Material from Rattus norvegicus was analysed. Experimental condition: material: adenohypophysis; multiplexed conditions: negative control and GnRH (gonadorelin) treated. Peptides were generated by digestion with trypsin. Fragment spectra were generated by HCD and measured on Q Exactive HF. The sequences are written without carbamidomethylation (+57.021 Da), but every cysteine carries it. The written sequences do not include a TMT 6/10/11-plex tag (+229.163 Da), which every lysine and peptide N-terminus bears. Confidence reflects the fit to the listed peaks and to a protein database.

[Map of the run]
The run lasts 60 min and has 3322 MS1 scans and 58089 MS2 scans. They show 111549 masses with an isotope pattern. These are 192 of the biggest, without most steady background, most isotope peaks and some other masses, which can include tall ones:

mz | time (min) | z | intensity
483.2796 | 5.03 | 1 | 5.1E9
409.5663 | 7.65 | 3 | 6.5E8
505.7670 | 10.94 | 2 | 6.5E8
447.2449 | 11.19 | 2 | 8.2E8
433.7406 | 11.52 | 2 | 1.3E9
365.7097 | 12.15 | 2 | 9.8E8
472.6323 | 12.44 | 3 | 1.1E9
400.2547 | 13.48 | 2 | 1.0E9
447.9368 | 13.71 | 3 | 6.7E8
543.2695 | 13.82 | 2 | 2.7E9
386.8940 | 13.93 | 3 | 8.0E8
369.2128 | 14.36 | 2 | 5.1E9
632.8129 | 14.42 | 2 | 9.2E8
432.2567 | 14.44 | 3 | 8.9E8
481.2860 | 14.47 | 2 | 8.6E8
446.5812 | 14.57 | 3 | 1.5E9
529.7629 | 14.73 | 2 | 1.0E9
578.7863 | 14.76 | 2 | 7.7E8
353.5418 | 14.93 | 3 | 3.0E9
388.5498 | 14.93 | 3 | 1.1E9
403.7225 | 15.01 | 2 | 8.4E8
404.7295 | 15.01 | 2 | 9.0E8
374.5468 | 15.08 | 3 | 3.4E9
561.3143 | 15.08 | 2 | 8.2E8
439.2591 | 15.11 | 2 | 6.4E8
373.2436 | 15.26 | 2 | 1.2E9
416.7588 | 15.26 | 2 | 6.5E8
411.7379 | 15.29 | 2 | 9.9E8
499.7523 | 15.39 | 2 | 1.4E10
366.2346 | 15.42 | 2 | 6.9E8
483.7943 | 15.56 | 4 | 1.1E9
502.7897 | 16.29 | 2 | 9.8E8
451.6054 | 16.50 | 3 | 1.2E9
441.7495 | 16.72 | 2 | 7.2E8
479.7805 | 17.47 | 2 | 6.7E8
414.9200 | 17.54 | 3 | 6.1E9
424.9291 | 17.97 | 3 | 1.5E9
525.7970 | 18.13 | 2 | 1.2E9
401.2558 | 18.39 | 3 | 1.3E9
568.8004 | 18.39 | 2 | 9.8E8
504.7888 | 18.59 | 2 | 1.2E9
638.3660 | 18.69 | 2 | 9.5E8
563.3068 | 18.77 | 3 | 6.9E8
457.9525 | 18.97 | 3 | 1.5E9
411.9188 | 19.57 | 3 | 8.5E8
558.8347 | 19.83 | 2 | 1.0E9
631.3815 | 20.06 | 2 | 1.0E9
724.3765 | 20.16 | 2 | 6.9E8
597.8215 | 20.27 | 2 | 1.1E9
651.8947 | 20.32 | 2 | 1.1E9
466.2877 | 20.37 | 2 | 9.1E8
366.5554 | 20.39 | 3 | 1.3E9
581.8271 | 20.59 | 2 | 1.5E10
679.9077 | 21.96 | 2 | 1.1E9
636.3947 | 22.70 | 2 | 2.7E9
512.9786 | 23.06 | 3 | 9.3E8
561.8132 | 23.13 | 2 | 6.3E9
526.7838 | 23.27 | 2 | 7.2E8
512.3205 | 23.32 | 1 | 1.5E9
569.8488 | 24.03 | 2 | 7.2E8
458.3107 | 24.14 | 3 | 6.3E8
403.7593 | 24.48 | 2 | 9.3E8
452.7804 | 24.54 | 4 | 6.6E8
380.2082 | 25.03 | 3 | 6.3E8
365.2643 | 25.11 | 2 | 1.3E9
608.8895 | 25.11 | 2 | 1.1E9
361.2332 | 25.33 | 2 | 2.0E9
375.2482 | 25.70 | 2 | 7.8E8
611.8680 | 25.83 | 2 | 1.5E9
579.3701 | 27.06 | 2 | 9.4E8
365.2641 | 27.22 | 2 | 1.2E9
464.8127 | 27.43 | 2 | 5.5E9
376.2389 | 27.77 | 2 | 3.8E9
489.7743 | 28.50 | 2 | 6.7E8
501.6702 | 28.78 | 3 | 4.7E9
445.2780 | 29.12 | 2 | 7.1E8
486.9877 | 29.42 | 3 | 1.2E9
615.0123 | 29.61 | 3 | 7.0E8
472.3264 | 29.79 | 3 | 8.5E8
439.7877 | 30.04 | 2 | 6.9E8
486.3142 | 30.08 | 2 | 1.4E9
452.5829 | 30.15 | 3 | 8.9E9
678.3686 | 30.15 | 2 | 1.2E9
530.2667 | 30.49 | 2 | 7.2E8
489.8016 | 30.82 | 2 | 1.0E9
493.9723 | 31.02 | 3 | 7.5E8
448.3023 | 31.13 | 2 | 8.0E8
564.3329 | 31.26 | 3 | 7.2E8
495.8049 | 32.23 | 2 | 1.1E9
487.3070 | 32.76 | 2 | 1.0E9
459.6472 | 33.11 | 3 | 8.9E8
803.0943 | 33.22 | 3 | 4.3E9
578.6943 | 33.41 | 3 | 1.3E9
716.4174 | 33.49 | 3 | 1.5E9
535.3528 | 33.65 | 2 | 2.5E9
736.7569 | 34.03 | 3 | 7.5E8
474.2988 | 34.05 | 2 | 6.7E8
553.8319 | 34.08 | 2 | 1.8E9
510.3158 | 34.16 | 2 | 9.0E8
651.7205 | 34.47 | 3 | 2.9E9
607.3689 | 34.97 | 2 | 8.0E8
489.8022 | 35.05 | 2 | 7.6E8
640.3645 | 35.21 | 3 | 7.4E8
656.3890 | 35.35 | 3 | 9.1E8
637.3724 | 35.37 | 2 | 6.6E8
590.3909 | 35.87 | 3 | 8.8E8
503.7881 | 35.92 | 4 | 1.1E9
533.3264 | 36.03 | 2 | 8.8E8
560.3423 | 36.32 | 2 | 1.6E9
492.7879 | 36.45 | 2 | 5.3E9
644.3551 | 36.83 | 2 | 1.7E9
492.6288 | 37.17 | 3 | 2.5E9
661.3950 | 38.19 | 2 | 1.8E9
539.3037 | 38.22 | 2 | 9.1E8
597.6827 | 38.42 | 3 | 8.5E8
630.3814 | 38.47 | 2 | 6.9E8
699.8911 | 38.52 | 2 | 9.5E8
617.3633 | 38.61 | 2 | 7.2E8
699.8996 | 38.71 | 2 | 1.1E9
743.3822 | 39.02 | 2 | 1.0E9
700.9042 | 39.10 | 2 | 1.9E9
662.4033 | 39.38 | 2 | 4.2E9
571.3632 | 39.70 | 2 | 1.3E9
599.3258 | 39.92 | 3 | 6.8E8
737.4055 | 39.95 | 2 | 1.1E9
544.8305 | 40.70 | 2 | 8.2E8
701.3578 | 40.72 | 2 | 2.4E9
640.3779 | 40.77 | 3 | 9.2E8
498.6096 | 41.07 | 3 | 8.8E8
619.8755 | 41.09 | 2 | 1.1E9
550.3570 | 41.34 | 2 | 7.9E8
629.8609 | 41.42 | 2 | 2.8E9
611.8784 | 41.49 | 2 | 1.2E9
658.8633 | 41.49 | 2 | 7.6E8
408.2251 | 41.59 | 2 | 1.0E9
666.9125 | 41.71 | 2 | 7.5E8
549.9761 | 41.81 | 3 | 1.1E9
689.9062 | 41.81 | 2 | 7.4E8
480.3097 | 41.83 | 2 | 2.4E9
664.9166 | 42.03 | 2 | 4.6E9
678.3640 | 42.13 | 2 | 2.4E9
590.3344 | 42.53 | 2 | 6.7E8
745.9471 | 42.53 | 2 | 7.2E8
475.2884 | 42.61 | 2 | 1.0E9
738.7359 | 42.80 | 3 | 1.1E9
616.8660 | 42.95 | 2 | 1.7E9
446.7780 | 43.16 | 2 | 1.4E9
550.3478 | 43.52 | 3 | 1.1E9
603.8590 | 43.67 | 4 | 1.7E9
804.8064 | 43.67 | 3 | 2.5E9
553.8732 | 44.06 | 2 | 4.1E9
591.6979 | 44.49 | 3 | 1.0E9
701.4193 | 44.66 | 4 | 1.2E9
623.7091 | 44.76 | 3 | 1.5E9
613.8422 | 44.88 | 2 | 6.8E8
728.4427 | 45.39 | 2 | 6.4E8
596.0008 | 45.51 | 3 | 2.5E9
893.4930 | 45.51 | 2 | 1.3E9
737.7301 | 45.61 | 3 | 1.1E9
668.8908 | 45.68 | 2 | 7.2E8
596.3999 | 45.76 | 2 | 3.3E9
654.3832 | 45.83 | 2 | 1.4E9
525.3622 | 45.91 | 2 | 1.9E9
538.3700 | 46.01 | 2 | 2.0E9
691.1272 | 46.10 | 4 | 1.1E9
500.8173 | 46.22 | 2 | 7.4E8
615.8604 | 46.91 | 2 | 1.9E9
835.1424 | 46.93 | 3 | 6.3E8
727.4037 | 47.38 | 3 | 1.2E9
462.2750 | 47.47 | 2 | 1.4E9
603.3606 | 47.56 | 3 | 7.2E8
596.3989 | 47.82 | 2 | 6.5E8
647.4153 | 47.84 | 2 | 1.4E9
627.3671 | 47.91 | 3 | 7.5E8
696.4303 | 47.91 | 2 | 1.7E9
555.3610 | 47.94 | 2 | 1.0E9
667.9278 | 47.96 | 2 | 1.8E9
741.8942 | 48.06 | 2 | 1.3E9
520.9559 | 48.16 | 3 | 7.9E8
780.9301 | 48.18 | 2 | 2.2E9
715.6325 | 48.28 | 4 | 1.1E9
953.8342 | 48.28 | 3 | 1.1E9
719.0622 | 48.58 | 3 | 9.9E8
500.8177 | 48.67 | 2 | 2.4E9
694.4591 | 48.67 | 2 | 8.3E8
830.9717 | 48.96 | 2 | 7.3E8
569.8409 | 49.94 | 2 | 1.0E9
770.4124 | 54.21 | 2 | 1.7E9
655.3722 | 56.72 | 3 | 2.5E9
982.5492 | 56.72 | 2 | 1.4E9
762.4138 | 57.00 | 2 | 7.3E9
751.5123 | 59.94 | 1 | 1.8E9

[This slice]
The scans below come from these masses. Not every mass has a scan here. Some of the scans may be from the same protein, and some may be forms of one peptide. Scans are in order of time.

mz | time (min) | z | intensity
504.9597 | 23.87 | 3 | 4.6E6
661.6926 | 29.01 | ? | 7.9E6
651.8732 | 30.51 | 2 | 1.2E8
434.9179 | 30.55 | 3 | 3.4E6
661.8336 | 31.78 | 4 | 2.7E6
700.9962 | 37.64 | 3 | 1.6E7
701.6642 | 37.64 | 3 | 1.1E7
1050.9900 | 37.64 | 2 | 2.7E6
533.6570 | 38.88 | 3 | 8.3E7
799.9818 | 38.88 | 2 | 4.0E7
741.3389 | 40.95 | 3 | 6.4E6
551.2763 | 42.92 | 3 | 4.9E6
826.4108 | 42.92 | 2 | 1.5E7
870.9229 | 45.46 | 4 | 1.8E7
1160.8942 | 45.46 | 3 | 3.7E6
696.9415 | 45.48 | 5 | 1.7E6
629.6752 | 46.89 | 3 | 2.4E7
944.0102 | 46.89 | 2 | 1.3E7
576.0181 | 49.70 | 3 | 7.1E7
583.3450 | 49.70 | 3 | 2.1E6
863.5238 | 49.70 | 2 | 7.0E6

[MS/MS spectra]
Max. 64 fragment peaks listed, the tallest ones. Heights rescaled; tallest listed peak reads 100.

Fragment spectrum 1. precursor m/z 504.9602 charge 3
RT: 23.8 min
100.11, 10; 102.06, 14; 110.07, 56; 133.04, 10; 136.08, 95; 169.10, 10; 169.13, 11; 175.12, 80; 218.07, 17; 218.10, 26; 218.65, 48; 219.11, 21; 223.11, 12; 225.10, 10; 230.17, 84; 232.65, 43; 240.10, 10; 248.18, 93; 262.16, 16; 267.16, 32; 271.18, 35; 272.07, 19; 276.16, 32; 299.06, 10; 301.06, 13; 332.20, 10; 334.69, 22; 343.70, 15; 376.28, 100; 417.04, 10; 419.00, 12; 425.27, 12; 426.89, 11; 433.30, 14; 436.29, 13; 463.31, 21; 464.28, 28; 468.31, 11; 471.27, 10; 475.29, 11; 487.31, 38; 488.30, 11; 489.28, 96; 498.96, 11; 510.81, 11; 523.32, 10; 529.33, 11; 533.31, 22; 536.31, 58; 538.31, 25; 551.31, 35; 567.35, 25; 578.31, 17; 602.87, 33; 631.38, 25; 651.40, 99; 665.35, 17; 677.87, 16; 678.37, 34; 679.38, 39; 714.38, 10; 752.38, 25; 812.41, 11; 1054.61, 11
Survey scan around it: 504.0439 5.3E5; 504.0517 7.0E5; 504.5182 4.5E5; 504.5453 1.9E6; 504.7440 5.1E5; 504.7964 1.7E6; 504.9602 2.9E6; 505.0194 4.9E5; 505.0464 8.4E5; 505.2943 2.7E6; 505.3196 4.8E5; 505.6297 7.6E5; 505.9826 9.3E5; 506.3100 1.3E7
Top candidate: RVYLSECK
Assignment confidence: 95%
Source protein: Plasminogen (Plg, Q01177)
Fragment matches: 376.28 y1; 489.28 b6^2+; 136.08 immonium Y; 230.17 intact tag; 536.31 y2; 631.38 b3-NH3; 752.38 y4; 665.35 y3; 102.06 immonium E; 468.31 b2-NH3; 498.96 p-H2O^3+; 133.04 immonium C(cam)

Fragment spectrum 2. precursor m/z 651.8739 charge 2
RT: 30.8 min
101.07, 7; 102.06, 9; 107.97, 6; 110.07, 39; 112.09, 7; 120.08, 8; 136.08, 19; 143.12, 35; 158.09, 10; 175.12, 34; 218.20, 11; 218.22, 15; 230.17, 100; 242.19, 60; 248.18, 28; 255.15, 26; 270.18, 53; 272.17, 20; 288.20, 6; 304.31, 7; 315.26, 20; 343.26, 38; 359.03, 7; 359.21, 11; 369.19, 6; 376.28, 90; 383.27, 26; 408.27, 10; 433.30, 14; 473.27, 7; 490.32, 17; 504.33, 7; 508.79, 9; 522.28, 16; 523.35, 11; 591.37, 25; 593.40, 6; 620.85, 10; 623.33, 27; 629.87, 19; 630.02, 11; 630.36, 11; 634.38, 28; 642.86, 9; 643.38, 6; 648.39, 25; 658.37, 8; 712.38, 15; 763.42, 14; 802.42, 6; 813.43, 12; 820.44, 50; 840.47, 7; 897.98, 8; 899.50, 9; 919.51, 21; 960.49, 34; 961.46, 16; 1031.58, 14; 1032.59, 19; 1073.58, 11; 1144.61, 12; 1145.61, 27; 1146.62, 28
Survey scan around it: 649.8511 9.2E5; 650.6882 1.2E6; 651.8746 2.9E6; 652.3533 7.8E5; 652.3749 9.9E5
Top candidate: IFTPQTNPR
Assignment confidence: 99%
Source protein: Plasminogen (Plg, Q01177)
Fragment matches: 230.17 intact tag; 343.26 b1; 175.12 y1; 960.49 y8; 255.15 y2-NH3; 591.37 b3; 272.17 y2; 315.26 a1; 490.32 b2; 712.38 y6; 1031.58 b7; 813.43 y7; 158.09 y1-NH3; 642.86 p-H2O^2+; 120.08 immonium F; 101.07 immonium Q; 112.09 immonium R-NH3; 369.19 y3-NH3

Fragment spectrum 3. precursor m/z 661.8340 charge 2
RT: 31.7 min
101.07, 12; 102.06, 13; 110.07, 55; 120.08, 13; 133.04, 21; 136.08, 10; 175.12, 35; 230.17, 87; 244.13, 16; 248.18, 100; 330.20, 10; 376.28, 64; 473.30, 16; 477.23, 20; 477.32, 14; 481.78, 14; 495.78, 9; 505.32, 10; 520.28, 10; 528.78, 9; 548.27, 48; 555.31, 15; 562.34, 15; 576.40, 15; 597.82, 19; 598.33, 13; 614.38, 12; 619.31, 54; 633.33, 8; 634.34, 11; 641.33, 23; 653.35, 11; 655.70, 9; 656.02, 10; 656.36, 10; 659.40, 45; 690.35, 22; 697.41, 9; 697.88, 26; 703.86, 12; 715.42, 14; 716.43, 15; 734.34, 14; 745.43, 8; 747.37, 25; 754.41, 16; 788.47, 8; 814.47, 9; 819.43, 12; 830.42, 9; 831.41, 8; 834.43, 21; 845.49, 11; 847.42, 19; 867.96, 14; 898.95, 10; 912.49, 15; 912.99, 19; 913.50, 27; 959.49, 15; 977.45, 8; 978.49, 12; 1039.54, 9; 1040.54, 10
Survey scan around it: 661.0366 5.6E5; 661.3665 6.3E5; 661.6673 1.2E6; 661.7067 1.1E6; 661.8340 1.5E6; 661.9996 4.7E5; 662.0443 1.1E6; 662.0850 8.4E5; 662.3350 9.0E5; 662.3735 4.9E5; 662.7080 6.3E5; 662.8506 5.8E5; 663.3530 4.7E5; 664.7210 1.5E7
Top candidate: none found

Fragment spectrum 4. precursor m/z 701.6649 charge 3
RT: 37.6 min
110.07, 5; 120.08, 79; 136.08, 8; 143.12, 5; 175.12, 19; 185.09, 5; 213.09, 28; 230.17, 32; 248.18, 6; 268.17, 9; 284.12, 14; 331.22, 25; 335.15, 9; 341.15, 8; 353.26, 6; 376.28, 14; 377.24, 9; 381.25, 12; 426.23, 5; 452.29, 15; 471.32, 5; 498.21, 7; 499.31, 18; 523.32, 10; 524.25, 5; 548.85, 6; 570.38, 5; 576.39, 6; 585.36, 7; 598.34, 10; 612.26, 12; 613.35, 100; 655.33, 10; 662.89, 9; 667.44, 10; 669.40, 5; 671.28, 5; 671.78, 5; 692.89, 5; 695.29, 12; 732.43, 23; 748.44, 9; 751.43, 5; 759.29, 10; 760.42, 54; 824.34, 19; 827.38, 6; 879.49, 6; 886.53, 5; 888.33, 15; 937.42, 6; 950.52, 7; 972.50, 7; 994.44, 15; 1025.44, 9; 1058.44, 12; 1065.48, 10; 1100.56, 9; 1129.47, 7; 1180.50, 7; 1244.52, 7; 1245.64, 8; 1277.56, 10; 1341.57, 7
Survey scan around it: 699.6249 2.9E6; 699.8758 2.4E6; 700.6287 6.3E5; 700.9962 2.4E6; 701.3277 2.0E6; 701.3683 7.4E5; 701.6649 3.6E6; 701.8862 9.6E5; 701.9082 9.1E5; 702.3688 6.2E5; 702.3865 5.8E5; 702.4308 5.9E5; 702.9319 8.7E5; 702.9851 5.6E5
Top candidate: TPANFPDAGLEM(+15.99)NYCR via the M+2 peak
Assignment confidence: 99%
Source protein: Plasminogen (Plg, Q01177)
Fragment matches: 613.35 b4; 120.08 immonium F; 760.42 b5; 230.17 intact tag; 213.09 int PD; 331.22 b1; 732.43 a5; 824.34 y6-CH4SO; 175.12 y1; 499.31 b3; 888.33 y6; 994.44 y8-CH4SO; 284.12 int PDA; 1058.44 y8; 612.26 y4; 695.29 y5-CH4SO; 1277.56 y11-CH4SO; 759.29 y5; 1065.48 y9-CH4SO; 1100.56 b9; 335.15 y2; 341.15 int PDAG; 136.08 immonium Y; 972.50 b7; 1341.57 y11; 1244.52 y10; 585.36 a4; 498.21 y3; 1129.47 y9; 937.42 y7-CH4SO; 671.78 y11^2+ iso1; 471.32 a3; 671.28 y11^2+; 185.09 int PD-CO

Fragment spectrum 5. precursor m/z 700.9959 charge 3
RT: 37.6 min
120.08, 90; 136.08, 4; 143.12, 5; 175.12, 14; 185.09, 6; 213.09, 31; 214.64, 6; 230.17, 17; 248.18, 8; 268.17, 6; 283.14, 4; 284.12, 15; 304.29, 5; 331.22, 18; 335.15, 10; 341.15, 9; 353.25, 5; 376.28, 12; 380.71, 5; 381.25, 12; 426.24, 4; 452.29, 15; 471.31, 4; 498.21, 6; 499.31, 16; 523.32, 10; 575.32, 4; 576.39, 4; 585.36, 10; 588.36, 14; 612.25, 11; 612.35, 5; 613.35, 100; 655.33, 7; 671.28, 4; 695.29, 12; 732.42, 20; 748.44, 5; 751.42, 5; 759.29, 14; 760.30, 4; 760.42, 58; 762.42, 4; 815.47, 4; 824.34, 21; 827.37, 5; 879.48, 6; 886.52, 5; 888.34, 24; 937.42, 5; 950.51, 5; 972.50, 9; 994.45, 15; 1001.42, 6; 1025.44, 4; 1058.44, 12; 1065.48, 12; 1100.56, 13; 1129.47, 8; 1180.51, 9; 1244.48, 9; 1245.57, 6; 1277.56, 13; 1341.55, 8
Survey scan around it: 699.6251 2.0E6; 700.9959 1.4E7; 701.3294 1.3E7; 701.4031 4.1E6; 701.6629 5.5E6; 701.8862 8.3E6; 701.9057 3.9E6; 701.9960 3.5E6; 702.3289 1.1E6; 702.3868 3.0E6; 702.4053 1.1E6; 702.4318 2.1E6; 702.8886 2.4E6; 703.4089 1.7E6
Top candidate: TPANFPDAGLEM(+15.99)NYCR
Assignment confidence: 99%
Source protein: Plasminogen (Plg, Q01177)
Fragment matches: 613.35 b4; 120.08 immonium F; 760.42 b5; 213.09 int PD; 888.34 y6; 824.34 y6-CH4SO; 732.42 a5; 331.22 b1; 230.17 intact tag; 499.31 b3; 994.45 y8-CH4SO; 284.12 int PDA; 175.12 y1; 759.29 y5; 1277.56 y11-CH4SO; 1100.56 b9; 1065.48 y9-CH4SO; 695.29 y5-CH4SO; 1058.44 y8; 612.25 y4; 585.36 a4; 335.15 y2; 341.15 int PDAG; 1244.48 y10; 1180.51 y10-CH4SO; 972.50 b7; 1129.47 y9; 1341.55 y11; 498.21 y3; 185.09 int PD-CO; 1001.42 y7; 937.42 y7-CH4SO; 671.28 y11^2+; 471.31 a3; 283.14 int PAN; 136.08 immonium Y

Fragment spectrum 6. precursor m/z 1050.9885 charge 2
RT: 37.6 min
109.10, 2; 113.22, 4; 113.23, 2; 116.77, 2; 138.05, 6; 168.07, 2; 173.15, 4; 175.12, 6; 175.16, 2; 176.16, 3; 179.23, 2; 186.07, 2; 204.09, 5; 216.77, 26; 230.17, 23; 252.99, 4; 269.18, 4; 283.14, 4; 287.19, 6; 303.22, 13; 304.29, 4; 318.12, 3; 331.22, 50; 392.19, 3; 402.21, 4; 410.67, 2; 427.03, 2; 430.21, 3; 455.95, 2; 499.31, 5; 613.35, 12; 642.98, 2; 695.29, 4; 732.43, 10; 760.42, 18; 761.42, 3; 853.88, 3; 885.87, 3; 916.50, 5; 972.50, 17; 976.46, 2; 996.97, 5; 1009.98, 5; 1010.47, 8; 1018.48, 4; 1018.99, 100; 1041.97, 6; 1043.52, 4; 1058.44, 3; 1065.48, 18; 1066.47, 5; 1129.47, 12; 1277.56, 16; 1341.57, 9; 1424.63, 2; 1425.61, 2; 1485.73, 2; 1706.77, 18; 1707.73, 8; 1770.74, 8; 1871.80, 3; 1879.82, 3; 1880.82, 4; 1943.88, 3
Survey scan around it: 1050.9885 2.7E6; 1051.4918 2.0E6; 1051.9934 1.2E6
Same neutral mass as scan 5, at another charge and at about the same time. Recurring here: that scan's b3, b4, b5, b7, y1, y8, y9 and y11.
Top candidate: TPANFPDAGLEM(+15.99)NYCR
Assignment confidence: 90%
Source protein: Plasminogen (Plg, Q01177)
Fragment matches: 1018.99 p-CH4SO^2+; 331.22 b1; 230.17 intact tag; 1706.77 y15-CH4SO; 760.42 b5; 972.50 b7; 1277.56 y11-CH4SO; 303.22 a1; 1129.47 y9; 613.35 b4; 732.43 a5; 1341.57 y11; 1770.74 y15; 175.12 y1; 1041.97 p-H2O^2+; 499.31 b3; 695.29 y5-CH4SO; 283.14 int PAN; 1043.52 b8; 885.87 y15^2+; 853.88 y15-CH4SO^2+; 318.12 y2-NH3; 1058.44 y8; 430.21 int PANF

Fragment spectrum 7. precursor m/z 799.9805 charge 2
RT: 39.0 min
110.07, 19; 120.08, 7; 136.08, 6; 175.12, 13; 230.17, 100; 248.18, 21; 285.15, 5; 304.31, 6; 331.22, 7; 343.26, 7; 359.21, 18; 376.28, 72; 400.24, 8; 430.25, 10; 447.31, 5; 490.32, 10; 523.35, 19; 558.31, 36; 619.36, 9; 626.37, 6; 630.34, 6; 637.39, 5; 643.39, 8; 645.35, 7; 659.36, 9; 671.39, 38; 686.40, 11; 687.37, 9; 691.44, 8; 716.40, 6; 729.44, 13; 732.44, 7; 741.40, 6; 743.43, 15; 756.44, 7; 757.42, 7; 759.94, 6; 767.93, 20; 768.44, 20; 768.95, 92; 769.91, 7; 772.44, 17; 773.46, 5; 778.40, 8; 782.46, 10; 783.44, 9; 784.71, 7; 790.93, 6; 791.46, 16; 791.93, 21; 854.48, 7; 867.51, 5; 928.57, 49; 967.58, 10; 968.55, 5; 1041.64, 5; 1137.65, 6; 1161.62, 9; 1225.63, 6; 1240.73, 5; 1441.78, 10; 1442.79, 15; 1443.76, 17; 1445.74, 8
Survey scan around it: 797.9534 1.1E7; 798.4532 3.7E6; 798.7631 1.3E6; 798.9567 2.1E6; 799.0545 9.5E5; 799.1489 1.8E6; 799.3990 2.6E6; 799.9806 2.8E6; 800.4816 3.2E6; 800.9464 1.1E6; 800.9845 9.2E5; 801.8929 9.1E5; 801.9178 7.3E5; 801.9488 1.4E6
Top candidate: EAQLPVIENK
Assignment confidence: 99%
Source protein: Plasminogen (Plg, Q01177)
Fragment matches: 230.17 intact tag; 376.28 y1; 928.57 y6; 671.39 b4; 558.31 b3; 768.44 b5; 359.21 b1; 791.46 p-NH3^2+; 490.32 y2; 430.25 b2; 619.36 y3; 732.44 y4; 331.22 a1; 1041.64 y7; 867.51 b6; 1240.73 y9

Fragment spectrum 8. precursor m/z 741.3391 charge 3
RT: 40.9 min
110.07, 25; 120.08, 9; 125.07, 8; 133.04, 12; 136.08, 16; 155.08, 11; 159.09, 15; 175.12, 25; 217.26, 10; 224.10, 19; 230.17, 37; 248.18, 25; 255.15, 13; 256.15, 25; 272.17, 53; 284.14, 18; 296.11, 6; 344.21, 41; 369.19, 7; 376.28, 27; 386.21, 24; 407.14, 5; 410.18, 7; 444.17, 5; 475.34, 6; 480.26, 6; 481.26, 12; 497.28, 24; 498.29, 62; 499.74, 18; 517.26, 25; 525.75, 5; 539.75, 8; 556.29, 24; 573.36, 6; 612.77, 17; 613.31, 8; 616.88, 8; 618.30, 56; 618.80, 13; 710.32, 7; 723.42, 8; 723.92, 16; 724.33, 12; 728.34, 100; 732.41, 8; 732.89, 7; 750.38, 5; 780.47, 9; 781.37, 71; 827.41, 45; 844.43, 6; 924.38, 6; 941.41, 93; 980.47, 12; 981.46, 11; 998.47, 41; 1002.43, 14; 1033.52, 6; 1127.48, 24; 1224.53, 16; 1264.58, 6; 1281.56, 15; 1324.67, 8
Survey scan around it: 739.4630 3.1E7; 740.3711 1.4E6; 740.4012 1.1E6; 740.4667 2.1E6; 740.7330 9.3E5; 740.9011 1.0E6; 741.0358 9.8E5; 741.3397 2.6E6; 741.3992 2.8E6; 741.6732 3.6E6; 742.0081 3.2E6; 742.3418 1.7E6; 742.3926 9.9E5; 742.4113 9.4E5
Top candidate: NPDGDVNGPWCYTMNPR
Assignment confidence: 99%
Source protein: Plasminogen (Plg, Q01177)
Fragment matches: 728.34 b5; 781.37 y6; 618.30 y5; 272.17 y2; 827.41 b6; 344.21 b1; 998.47 b8; 230.17 intact tag; 256.15 int PW-CO; 175.12 y1; 517.26 y4; 1127.48 y8; 556.29 b3; 386.21 y3; 284.14 int PW; 612.77 y9^2+; 1224.53 y9; 136.08 immonium Y; 159.09 immonium W; 1281.56 y10; 255.15 y2-NH3; 980.47 b8-H2O; 133.04 immonium C(cam); 981.46 b8-NH3; 155.08 int GP; 613.31 b4; 369.19 y3-NH3; 1264.58 b10-NH3; 924.38 y7-NH3; 444.17 int PWC

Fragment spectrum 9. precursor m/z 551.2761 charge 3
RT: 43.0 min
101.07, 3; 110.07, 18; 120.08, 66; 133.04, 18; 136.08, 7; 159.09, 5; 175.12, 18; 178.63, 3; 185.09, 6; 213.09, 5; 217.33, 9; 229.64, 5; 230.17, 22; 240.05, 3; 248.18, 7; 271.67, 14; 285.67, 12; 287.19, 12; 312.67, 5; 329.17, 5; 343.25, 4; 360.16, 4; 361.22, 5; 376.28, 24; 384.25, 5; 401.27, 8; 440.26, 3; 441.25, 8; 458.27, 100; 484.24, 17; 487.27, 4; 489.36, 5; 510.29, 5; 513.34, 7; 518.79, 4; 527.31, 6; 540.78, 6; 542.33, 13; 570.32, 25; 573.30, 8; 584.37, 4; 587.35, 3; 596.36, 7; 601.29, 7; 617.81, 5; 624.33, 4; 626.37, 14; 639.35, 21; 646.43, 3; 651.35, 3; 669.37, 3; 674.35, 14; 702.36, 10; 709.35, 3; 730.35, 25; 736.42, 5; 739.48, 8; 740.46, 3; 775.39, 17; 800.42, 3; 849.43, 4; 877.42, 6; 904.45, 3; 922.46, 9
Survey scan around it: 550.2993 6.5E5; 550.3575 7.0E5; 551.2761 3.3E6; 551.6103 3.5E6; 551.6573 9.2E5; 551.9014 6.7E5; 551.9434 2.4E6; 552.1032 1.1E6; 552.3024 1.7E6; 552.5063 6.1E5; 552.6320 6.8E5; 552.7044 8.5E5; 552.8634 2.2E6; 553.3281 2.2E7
Top candidate: GPWCFTTDPSVR
Assignment confidence: 99%
Source protein: Plasminogen (Plg, Q01177)
Fragment matches: 458.27 y4; 120.08 immonium F; 570.32 b3; 730.35 b4; 230.17 intact tag; 133.04 immonium C(cam); 175.12 y1; 775.39 y7; 674.35 y6; 542.33 a3; 287.19 b1; 702.36 a4; 922.46 y8; 441.25 y4-NH3; 573.30 y5; 185.09 int PS; 877.42 b5; 361.22 y3; 384.25 b2; 229.64 y4^2+; 159.09 immonium W; 213.09 int DP; 849.43 a5; 440.26 y4-H2O; 904.45 y8-H2O

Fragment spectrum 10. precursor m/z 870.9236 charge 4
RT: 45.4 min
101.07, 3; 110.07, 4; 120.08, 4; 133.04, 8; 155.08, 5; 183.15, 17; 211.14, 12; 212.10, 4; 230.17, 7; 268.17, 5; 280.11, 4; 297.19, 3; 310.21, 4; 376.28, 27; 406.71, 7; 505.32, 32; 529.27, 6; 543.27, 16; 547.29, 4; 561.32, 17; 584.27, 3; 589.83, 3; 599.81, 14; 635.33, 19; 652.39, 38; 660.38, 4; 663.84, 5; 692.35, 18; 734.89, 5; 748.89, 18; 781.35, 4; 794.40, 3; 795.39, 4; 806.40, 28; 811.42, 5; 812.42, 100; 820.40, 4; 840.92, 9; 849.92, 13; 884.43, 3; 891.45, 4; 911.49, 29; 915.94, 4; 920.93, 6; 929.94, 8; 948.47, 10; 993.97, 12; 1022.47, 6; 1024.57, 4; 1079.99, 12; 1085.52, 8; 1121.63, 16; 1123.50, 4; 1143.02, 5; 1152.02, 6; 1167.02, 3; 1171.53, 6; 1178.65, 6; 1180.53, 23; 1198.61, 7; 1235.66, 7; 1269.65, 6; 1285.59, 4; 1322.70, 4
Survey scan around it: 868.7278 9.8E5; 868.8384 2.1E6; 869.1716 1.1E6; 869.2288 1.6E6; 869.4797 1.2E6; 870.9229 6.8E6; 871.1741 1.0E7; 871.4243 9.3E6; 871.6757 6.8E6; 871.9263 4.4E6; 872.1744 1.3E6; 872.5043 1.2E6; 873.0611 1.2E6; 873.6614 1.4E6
Top candidate: STELCAGHLAGGIDSCQGDSGGPLVCFEK
Assignment confidence: 99%
Source protein: Plasminogen (Plg, Q01177)
Fragment matches: 812.42 y4; 652.39 y3; 505.32 y2; 911.49 y5; 806.40 b14^2+; 376.28 y1; 1180.53 b22^2+; 635.33 b10^2+; 692.35 b12^2+; 748.89 b13^2+; 183.15 int PL-CO; 561.32 y7^2+; 1121.63 y7; 543.27 b8^2+; 599.81 b9^2+; 849.92 b15^2+; 211.14 int PL; 993.97 b17^2+; 1079.99 b19^2+; 948.47 b7; 840.92 b15-H2O^2+; 133.04 immonium C(cam); 929.94 b16^2+; 1085.52 b8; 1198.61 b9; 230.17 intact tag; 406.71 y4^2+; 1235.66 y9; 920.93 b16-H2O^2+; 1022.47 b18^2+; 1171.53 b22-H2O^2+; 1152.02 b21^2+; 1269.65 b10; 1178.65 y8; 663.84 b11^2+; 1143.02 b21-H2O^2+; 268.17 int GPL; 155.08 int GP; 891.45 b6; 1123.50 b20^2+; 110.07 immonium H; 660.38 b4; 795.39 y4-NH3; 547.29 b3; 1024.57 y6; 1285.59 b24^2+; 310.21 int PLV; 212.10 int GGP; 1322.70 y10; 120.08 immonium F; 589.83 y8^2+; 101.07 immonium Q; 794.40 y4-H2O

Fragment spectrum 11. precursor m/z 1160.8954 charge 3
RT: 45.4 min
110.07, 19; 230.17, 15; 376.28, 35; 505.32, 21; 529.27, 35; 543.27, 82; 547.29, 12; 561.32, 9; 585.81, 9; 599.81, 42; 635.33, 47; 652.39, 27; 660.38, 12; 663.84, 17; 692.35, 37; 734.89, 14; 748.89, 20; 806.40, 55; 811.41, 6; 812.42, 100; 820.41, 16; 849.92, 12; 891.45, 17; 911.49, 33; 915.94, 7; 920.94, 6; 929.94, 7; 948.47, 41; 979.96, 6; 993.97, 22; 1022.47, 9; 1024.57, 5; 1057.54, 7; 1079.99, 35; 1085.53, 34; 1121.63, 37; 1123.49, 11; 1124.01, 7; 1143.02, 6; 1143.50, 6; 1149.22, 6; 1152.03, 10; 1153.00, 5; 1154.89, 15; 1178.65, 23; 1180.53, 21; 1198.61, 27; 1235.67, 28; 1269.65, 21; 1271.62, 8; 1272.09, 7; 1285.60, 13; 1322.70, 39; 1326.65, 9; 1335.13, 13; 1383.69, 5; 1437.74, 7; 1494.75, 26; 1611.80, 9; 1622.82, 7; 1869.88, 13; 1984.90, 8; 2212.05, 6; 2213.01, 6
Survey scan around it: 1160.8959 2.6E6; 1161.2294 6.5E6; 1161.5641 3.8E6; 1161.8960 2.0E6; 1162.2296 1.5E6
Same neutral mass as scan 10, in a different charge state and at about the same time. The peaks in common include that scan's y4, y5, y6, y7, y7^2+, y8, y9 and y10.
Top candidate: STELCAGHLAGGIDSCQGDSGGPLVCFEK
Assignment confidence: 99%
Source protein: Plasminogen (Plg, Q01177)
Fragment matches: 812.42 y4; 543.27 b8^2+; 806.40 b14^2+; 635.33 b10^2+; 599.81 b9^2+; 948.47 b7; 1322.70 y10; 1121.63 y7; 692.35 b12^2+; 1079.99 b19^2+; 376.28 y1; 1085.53 b8; 911.49 y5; 1235.67 y9; 652.39 y3; 1198.61 b9; 1494.75 y12; 1178.65 y8; 993.97 b17^2+; 1269.65 b10; 505.32 y2; 1180.53 b22^2+; 748.89 b13^2+; 110.07 immonium H; 891.45 b6; 663.84 b11^2+; 820.41 b5; 1154.89 p-H2O^3+; 230.17 intact tag; 1285.60 b24^2+; 1335.13 b25^2+; 1869.88 y15; 849.92 b15^2+; 660.38 b4; 547.29 b3; 1152.03 b21^2+; 1022.47 b18^2+; 1611.80 b14; 561.32 y7^2+; 1984.90 y16; 929.94 b16^2+; 1437.74 y11; 1622.82 y13; 1057.54 a8; 1143.02 b21-H2O^2+; 1143.50 b21-NH3^2+; 920.94 b16-H2O^2+; 1024.57 y6; 1383.69 b12

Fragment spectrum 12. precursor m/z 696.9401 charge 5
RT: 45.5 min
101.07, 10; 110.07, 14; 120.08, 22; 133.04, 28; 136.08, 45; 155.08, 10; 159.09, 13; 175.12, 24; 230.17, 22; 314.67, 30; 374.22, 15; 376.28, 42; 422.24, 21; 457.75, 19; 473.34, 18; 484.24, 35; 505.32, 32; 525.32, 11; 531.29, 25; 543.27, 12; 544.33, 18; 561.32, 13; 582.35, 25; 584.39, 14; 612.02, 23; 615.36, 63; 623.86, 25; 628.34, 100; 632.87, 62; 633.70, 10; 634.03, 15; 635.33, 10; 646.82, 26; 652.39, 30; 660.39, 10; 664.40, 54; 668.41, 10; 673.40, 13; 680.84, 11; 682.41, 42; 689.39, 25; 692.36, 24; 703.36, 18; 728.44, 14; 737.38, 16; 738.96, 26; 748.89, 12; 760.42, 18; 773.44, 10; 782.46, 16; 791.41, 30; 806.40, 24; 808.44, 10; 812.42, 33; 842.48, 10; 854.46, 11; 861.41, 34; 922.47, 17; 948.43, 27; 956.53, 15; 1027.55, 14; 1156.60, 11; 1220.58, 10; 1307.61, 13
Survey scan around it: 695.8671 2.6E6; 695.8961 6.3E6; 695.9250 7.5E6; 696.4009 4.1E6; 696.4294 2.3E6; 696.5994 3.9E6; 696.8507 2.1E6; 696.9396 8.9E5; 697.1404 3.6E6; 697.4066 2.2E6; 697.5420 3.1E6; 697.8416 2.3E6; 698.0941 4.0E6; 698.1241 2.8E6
Same neutral mass as scan 11, in a different charge state and at about the same time. The peaks in common include that scan's b12^2+, b13^2+, b14^2+, y1, y2, y3, y4 and y7^2+.
Top candidate: STELCAGHLAGGIDSCQGDSGGPLVCFEK
Assignment confidence: 90%
Source protein: Plasminogen (Plg, Q01177)
Fragment matches: 376.28 y1; 812.42 y4; 505.32 y2; 652.39 y3; 133.04 immonium C(cam); 692.36 b12^2+; 806.40 b14^2+; 120.08 immonium F; 230.17 intact tag; 110.07 immonium H; 561.32 y7^2+; 748.89 b13^2+; 543.27 b8^2+; 633.70 y28^5+; 101.07 immonium Q; 635.33 b10^2+

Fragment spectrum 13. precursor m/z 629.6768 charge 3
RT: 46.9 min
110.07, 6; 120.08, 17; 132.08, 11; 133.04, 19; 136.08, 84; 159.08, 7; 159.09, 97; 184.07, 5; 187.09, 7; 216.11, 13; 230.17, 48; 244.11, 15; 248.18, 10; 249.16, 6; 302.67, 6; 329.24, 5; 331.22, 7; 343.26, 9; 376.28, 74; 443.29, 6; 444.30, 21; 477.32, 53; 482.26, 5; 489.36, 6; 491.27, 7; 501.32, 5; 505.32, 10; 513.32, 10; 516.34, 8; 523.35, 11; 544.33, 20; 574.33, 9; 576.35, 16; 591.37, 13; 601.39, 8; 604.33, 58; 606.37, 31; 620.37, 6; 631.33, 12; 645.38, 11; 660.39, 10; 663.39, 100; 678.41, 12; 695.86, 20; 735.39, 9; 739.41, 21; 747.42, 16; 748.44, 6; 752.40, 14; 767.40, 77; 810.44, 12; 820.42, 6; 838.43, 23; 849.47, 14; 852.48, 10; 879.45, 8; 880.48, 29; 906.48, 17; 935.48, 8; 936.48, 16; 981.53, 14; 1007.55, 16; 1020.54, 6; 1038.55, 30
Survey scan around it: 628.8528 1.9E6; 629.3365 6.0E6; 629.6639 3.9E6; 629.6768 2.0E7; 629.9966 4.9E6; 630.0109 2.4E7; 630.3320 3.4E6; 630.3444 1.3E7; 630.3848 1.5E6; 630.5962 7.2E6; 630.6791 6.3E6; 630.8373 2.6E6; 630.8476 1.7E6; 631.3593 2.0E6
Top candidate: TLCYITGWGETK
Assignment confidence: 99%
Source protein: Plasminogen (Plg, Q01177)
Fragment matches: 663.39 y4; 159.09 immonium W; 136.08 immonium Y; 767.40 b4; 376.28 y1; 604.33 b3; 477.32 y2; 230.17 intact tag; 606.37 y3; 1038.55 b7; 880.48 b5; 444.30 b2; 133.04 immonium C(cam); 906.48 y6; 244.11 int GW; 981.53 b6; 849.47 y5; 216.11 int GW-CO; 645.38 y4-H2O; 852.48 a5; 331.22 b1; 159.08 int TG; 1020.54 b7-H2O

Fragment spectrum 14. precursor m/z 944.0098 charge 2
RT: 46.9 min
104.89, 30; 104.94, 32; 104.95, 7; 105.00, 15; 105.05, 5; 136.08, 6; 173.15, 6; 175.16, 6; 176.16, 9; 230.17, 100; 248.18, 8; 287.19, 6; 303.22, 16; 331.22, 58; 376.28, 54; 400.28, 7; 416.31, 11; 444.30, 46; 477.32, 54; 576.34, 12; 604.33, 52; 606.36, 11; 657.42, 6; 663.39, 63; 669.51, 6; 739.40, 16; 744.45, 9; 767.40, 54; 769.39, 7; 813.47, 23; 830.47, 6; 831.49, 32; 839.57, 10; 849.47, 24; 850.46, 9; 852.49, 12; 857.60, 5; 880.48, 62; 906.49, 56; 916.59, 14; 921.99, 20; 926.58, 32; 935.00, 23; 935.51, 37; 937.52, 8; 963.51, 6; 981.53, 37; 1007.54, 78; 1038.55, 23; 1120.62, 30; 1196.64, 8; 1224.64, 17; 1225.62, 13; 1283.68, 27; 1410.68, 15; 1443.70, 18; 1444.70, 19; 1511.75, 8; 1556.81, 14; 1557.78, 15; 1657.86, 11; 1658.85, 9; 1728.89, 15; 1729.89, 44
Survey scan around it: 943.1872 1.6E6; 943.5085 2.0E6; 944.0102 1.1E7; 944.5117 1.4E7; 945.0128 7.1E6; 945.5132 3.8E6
The same neutral mass as scan 13, in a different charge state and at about the same time. Recurring here: that scan's b6, b7, y1, y2, y3, y4, y5 and y6.
Top candidate: TLCYITGWGETK
Assignment confidence: 99%
Source protein: Plasminogen (Plg, Q01177)
Fragment matches: 230.17 intact tag; 1007.54 y7; 663.39 y4; 880.48 b5; 331.22 b1; 906.49 y6; 477.32 y2; 376.28 y1; 767.40 b4; 604.33 b3; 444.30 b2; 935.51 p-NH3^2+; 981.53 b6; 1120.62 y8; 1283.68 y9; 849.47 y5; 935.00 p-H2O^2+; 1038.55 b7; 1444.70 y10 iso1; 1443.70 y10; 1224.64 b8; 303.22 a1; 1410.68 b10; 1556.81 y11; 576.34 a3; 852.49 a5; 606.36 y3; 416.31 a2; 1511.75 b11; 1196.64 a8; 963.51 b6-H2O; 136.08 immonium Y

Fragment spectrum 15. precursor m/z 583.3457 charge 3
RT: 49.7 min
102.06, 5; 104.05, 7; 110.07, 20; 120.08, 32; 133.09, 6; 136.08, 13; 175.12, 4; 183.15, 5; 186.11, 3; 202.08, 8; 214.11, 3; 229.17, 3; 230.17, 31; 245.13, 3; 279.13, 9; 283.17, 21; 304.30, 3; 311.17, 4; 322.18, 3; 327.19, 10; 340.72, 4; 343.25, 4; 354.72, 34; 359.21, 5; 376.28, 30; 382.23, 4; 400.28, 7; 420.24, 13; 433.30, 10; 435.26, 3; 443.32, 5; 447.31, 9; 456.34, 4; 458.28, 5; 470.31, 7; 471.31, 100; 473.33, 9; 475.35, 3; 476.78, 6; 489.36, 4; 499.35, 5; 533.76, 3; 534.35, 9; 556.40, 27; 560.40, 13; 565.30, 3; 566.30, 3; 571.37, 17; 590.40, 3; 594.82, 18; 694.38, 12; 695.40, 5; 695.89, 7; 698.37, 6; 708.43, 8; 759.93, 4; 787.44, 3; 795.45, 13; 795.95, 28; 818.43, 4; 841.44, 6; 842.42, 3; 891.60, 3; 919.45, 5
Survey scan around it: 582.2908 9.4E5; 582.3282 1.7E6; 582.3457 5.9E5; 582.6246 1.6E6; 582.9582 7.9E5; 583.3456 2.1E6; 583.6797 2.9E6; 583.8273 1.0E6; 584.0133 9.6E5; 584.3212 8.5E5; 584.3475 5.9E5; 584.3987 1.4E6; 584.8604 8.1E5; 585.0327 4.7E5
Top candidate: EVLHMLVDLAK and a sodium ion in place of a proton (+21.982 Da), position not fixed by the fragments
Assignment confidence: 90%
Source protein: Glucose-6-phosphate isomerase (Gpi, Q6P6V0)
Fragment matches: 354.72 b4^2+; 230.17 intact tag; 376.28 y1; 110.07 immonium H; 594.82 b8^2+; 571.37 b3; 560.40 y3; 420.24 b5^2+; 447.31 y2; 708.43 b4; 104.05 immonium M; 476.78 b6^2+; 695.40 y10^2+; 359.21 b1; 458.28 b2; 102.06 immonium E

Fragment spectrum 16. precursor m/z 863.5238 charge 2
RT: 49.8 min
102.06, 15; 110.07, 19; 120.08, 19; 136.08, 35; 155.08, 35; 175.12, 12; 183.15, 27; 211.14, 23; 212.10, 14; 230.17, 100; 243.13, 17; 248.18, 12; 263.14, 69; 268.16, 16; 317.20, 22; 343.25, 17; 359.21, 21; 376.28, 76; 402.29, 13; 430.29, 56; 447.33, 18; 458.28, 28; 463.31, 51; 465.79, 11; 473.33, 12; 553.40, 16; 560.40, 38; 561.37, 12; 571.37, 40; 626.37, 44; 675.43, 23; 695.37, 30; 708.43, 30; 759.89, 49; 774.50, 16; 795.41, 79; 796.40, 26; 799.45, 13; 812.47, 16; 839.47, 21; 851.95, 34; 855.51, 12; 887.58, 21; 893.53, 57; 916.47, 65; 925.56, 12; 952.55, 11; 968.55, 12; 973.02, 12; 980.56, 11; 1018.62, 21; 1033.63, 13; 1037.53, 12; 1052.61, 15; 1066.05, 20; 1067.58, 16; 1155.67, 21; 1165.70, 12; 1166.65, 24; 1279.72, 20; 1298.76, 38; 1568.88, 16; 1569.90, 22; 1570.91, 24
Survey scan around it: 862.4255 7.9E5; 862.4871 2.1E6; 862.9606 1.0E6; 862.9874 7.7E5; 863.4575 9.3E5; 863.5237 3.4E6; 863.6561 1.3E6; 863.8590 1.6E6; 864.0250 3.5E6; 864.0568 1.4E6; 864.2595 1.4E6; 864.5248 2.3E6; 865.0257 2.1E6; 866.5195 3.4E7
Compared with scan 15, this peptide measures about 21.98 Da lighter. The peaks in common include scan 15's b1, b2, b3, b4, y1 and y3.
Top candidate: EVLHMLVDLAK
Assignment confidence: 99%
Source protein: Glucose-6-phosphate isomerase (Gpi, Q6P6V0)
Fragment matches: 230.17 intact tag; 376.28 y1; 430.29 a2; 626.37 y9-NH3^2+; 571.37 b3; 560.40 y3; 708.43 b4; 458.28 b2; 1166.65 b8; 675.43 y4; 887.58 y6; 359.21 b1; 839.47 b5; 1018.62 y7; 1155.67 y8; 1279.72 b9; 110.07 immonium H; 774.50 y5; 102.06 immonium E; 952.55 b6

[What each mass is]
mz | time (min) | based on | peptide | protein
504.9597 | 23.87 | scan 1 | RVYLSECK | Plg
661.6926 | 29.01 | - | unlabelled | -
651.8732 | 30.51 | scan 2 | IFTPQTNPR | Plg
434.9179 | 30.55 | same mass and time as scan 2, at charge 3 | IFTPQTNPR | Plg
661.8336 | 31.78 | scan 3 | unlabelled | -
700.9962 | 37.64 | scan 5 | TPANFPDAGLEM(+15.99)NYCR | Plg
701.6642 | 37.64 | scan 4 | TPANFPDAGLEM(+15.99)NYCR via the M+2 peak | Plg
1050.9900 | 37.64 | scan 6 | TPANFPDAGLEM(+15.99)NYCR | Plg
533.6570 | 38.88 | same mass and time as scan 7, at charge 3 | EAQLPVIENK | Plg
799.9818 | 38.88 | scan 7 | EAQLPVIENK | Plg
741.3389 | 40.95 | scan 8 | NPDGDVNGPWCYTMNPR | Plg
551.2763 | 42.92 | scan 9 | GPWCFTTDPSVR | Plg
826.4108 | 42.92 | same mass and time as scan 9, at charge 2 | GPWCFTTDPSVR | Plg
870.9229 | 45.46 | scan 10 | STELCAGHLAGGIDSCQGDSGGPLVCFEK | Plg
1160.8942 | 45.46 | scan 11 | STELCAGHLAGGIDSCQGDSGGPLVCFEK | Plg
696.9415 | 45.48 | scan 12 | STELCAGHLAGGIDSCQGDSGGPLVCFEK | Plg
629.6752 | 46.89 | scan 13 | TLCYITGWGETK | Plg
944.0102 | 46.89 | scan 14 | TLCYITGWGETK | Plg
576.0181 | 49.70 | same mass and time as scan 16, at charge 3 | EVLHMLVDLAK | Gpi
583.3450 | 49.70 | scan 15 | EVLHMLVDLAK + a sodium ion in place of a proton (+21.982 Da) (site open) | Gpi
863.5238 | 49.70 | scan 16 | EVLHMLVDLAK | Gpi

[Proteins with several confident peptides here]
- Scans 1, 2, 4, 5, 6, 7, 8, 9, 10, 11, 12, 13 and 14: 8 peptides of Plasminogen (Plg, Q01177). These scans cover residues 97-104, 411-426, 434-445, 515-523, 533-549, 699-710, 720-729 and 743-771 of its 812 residues.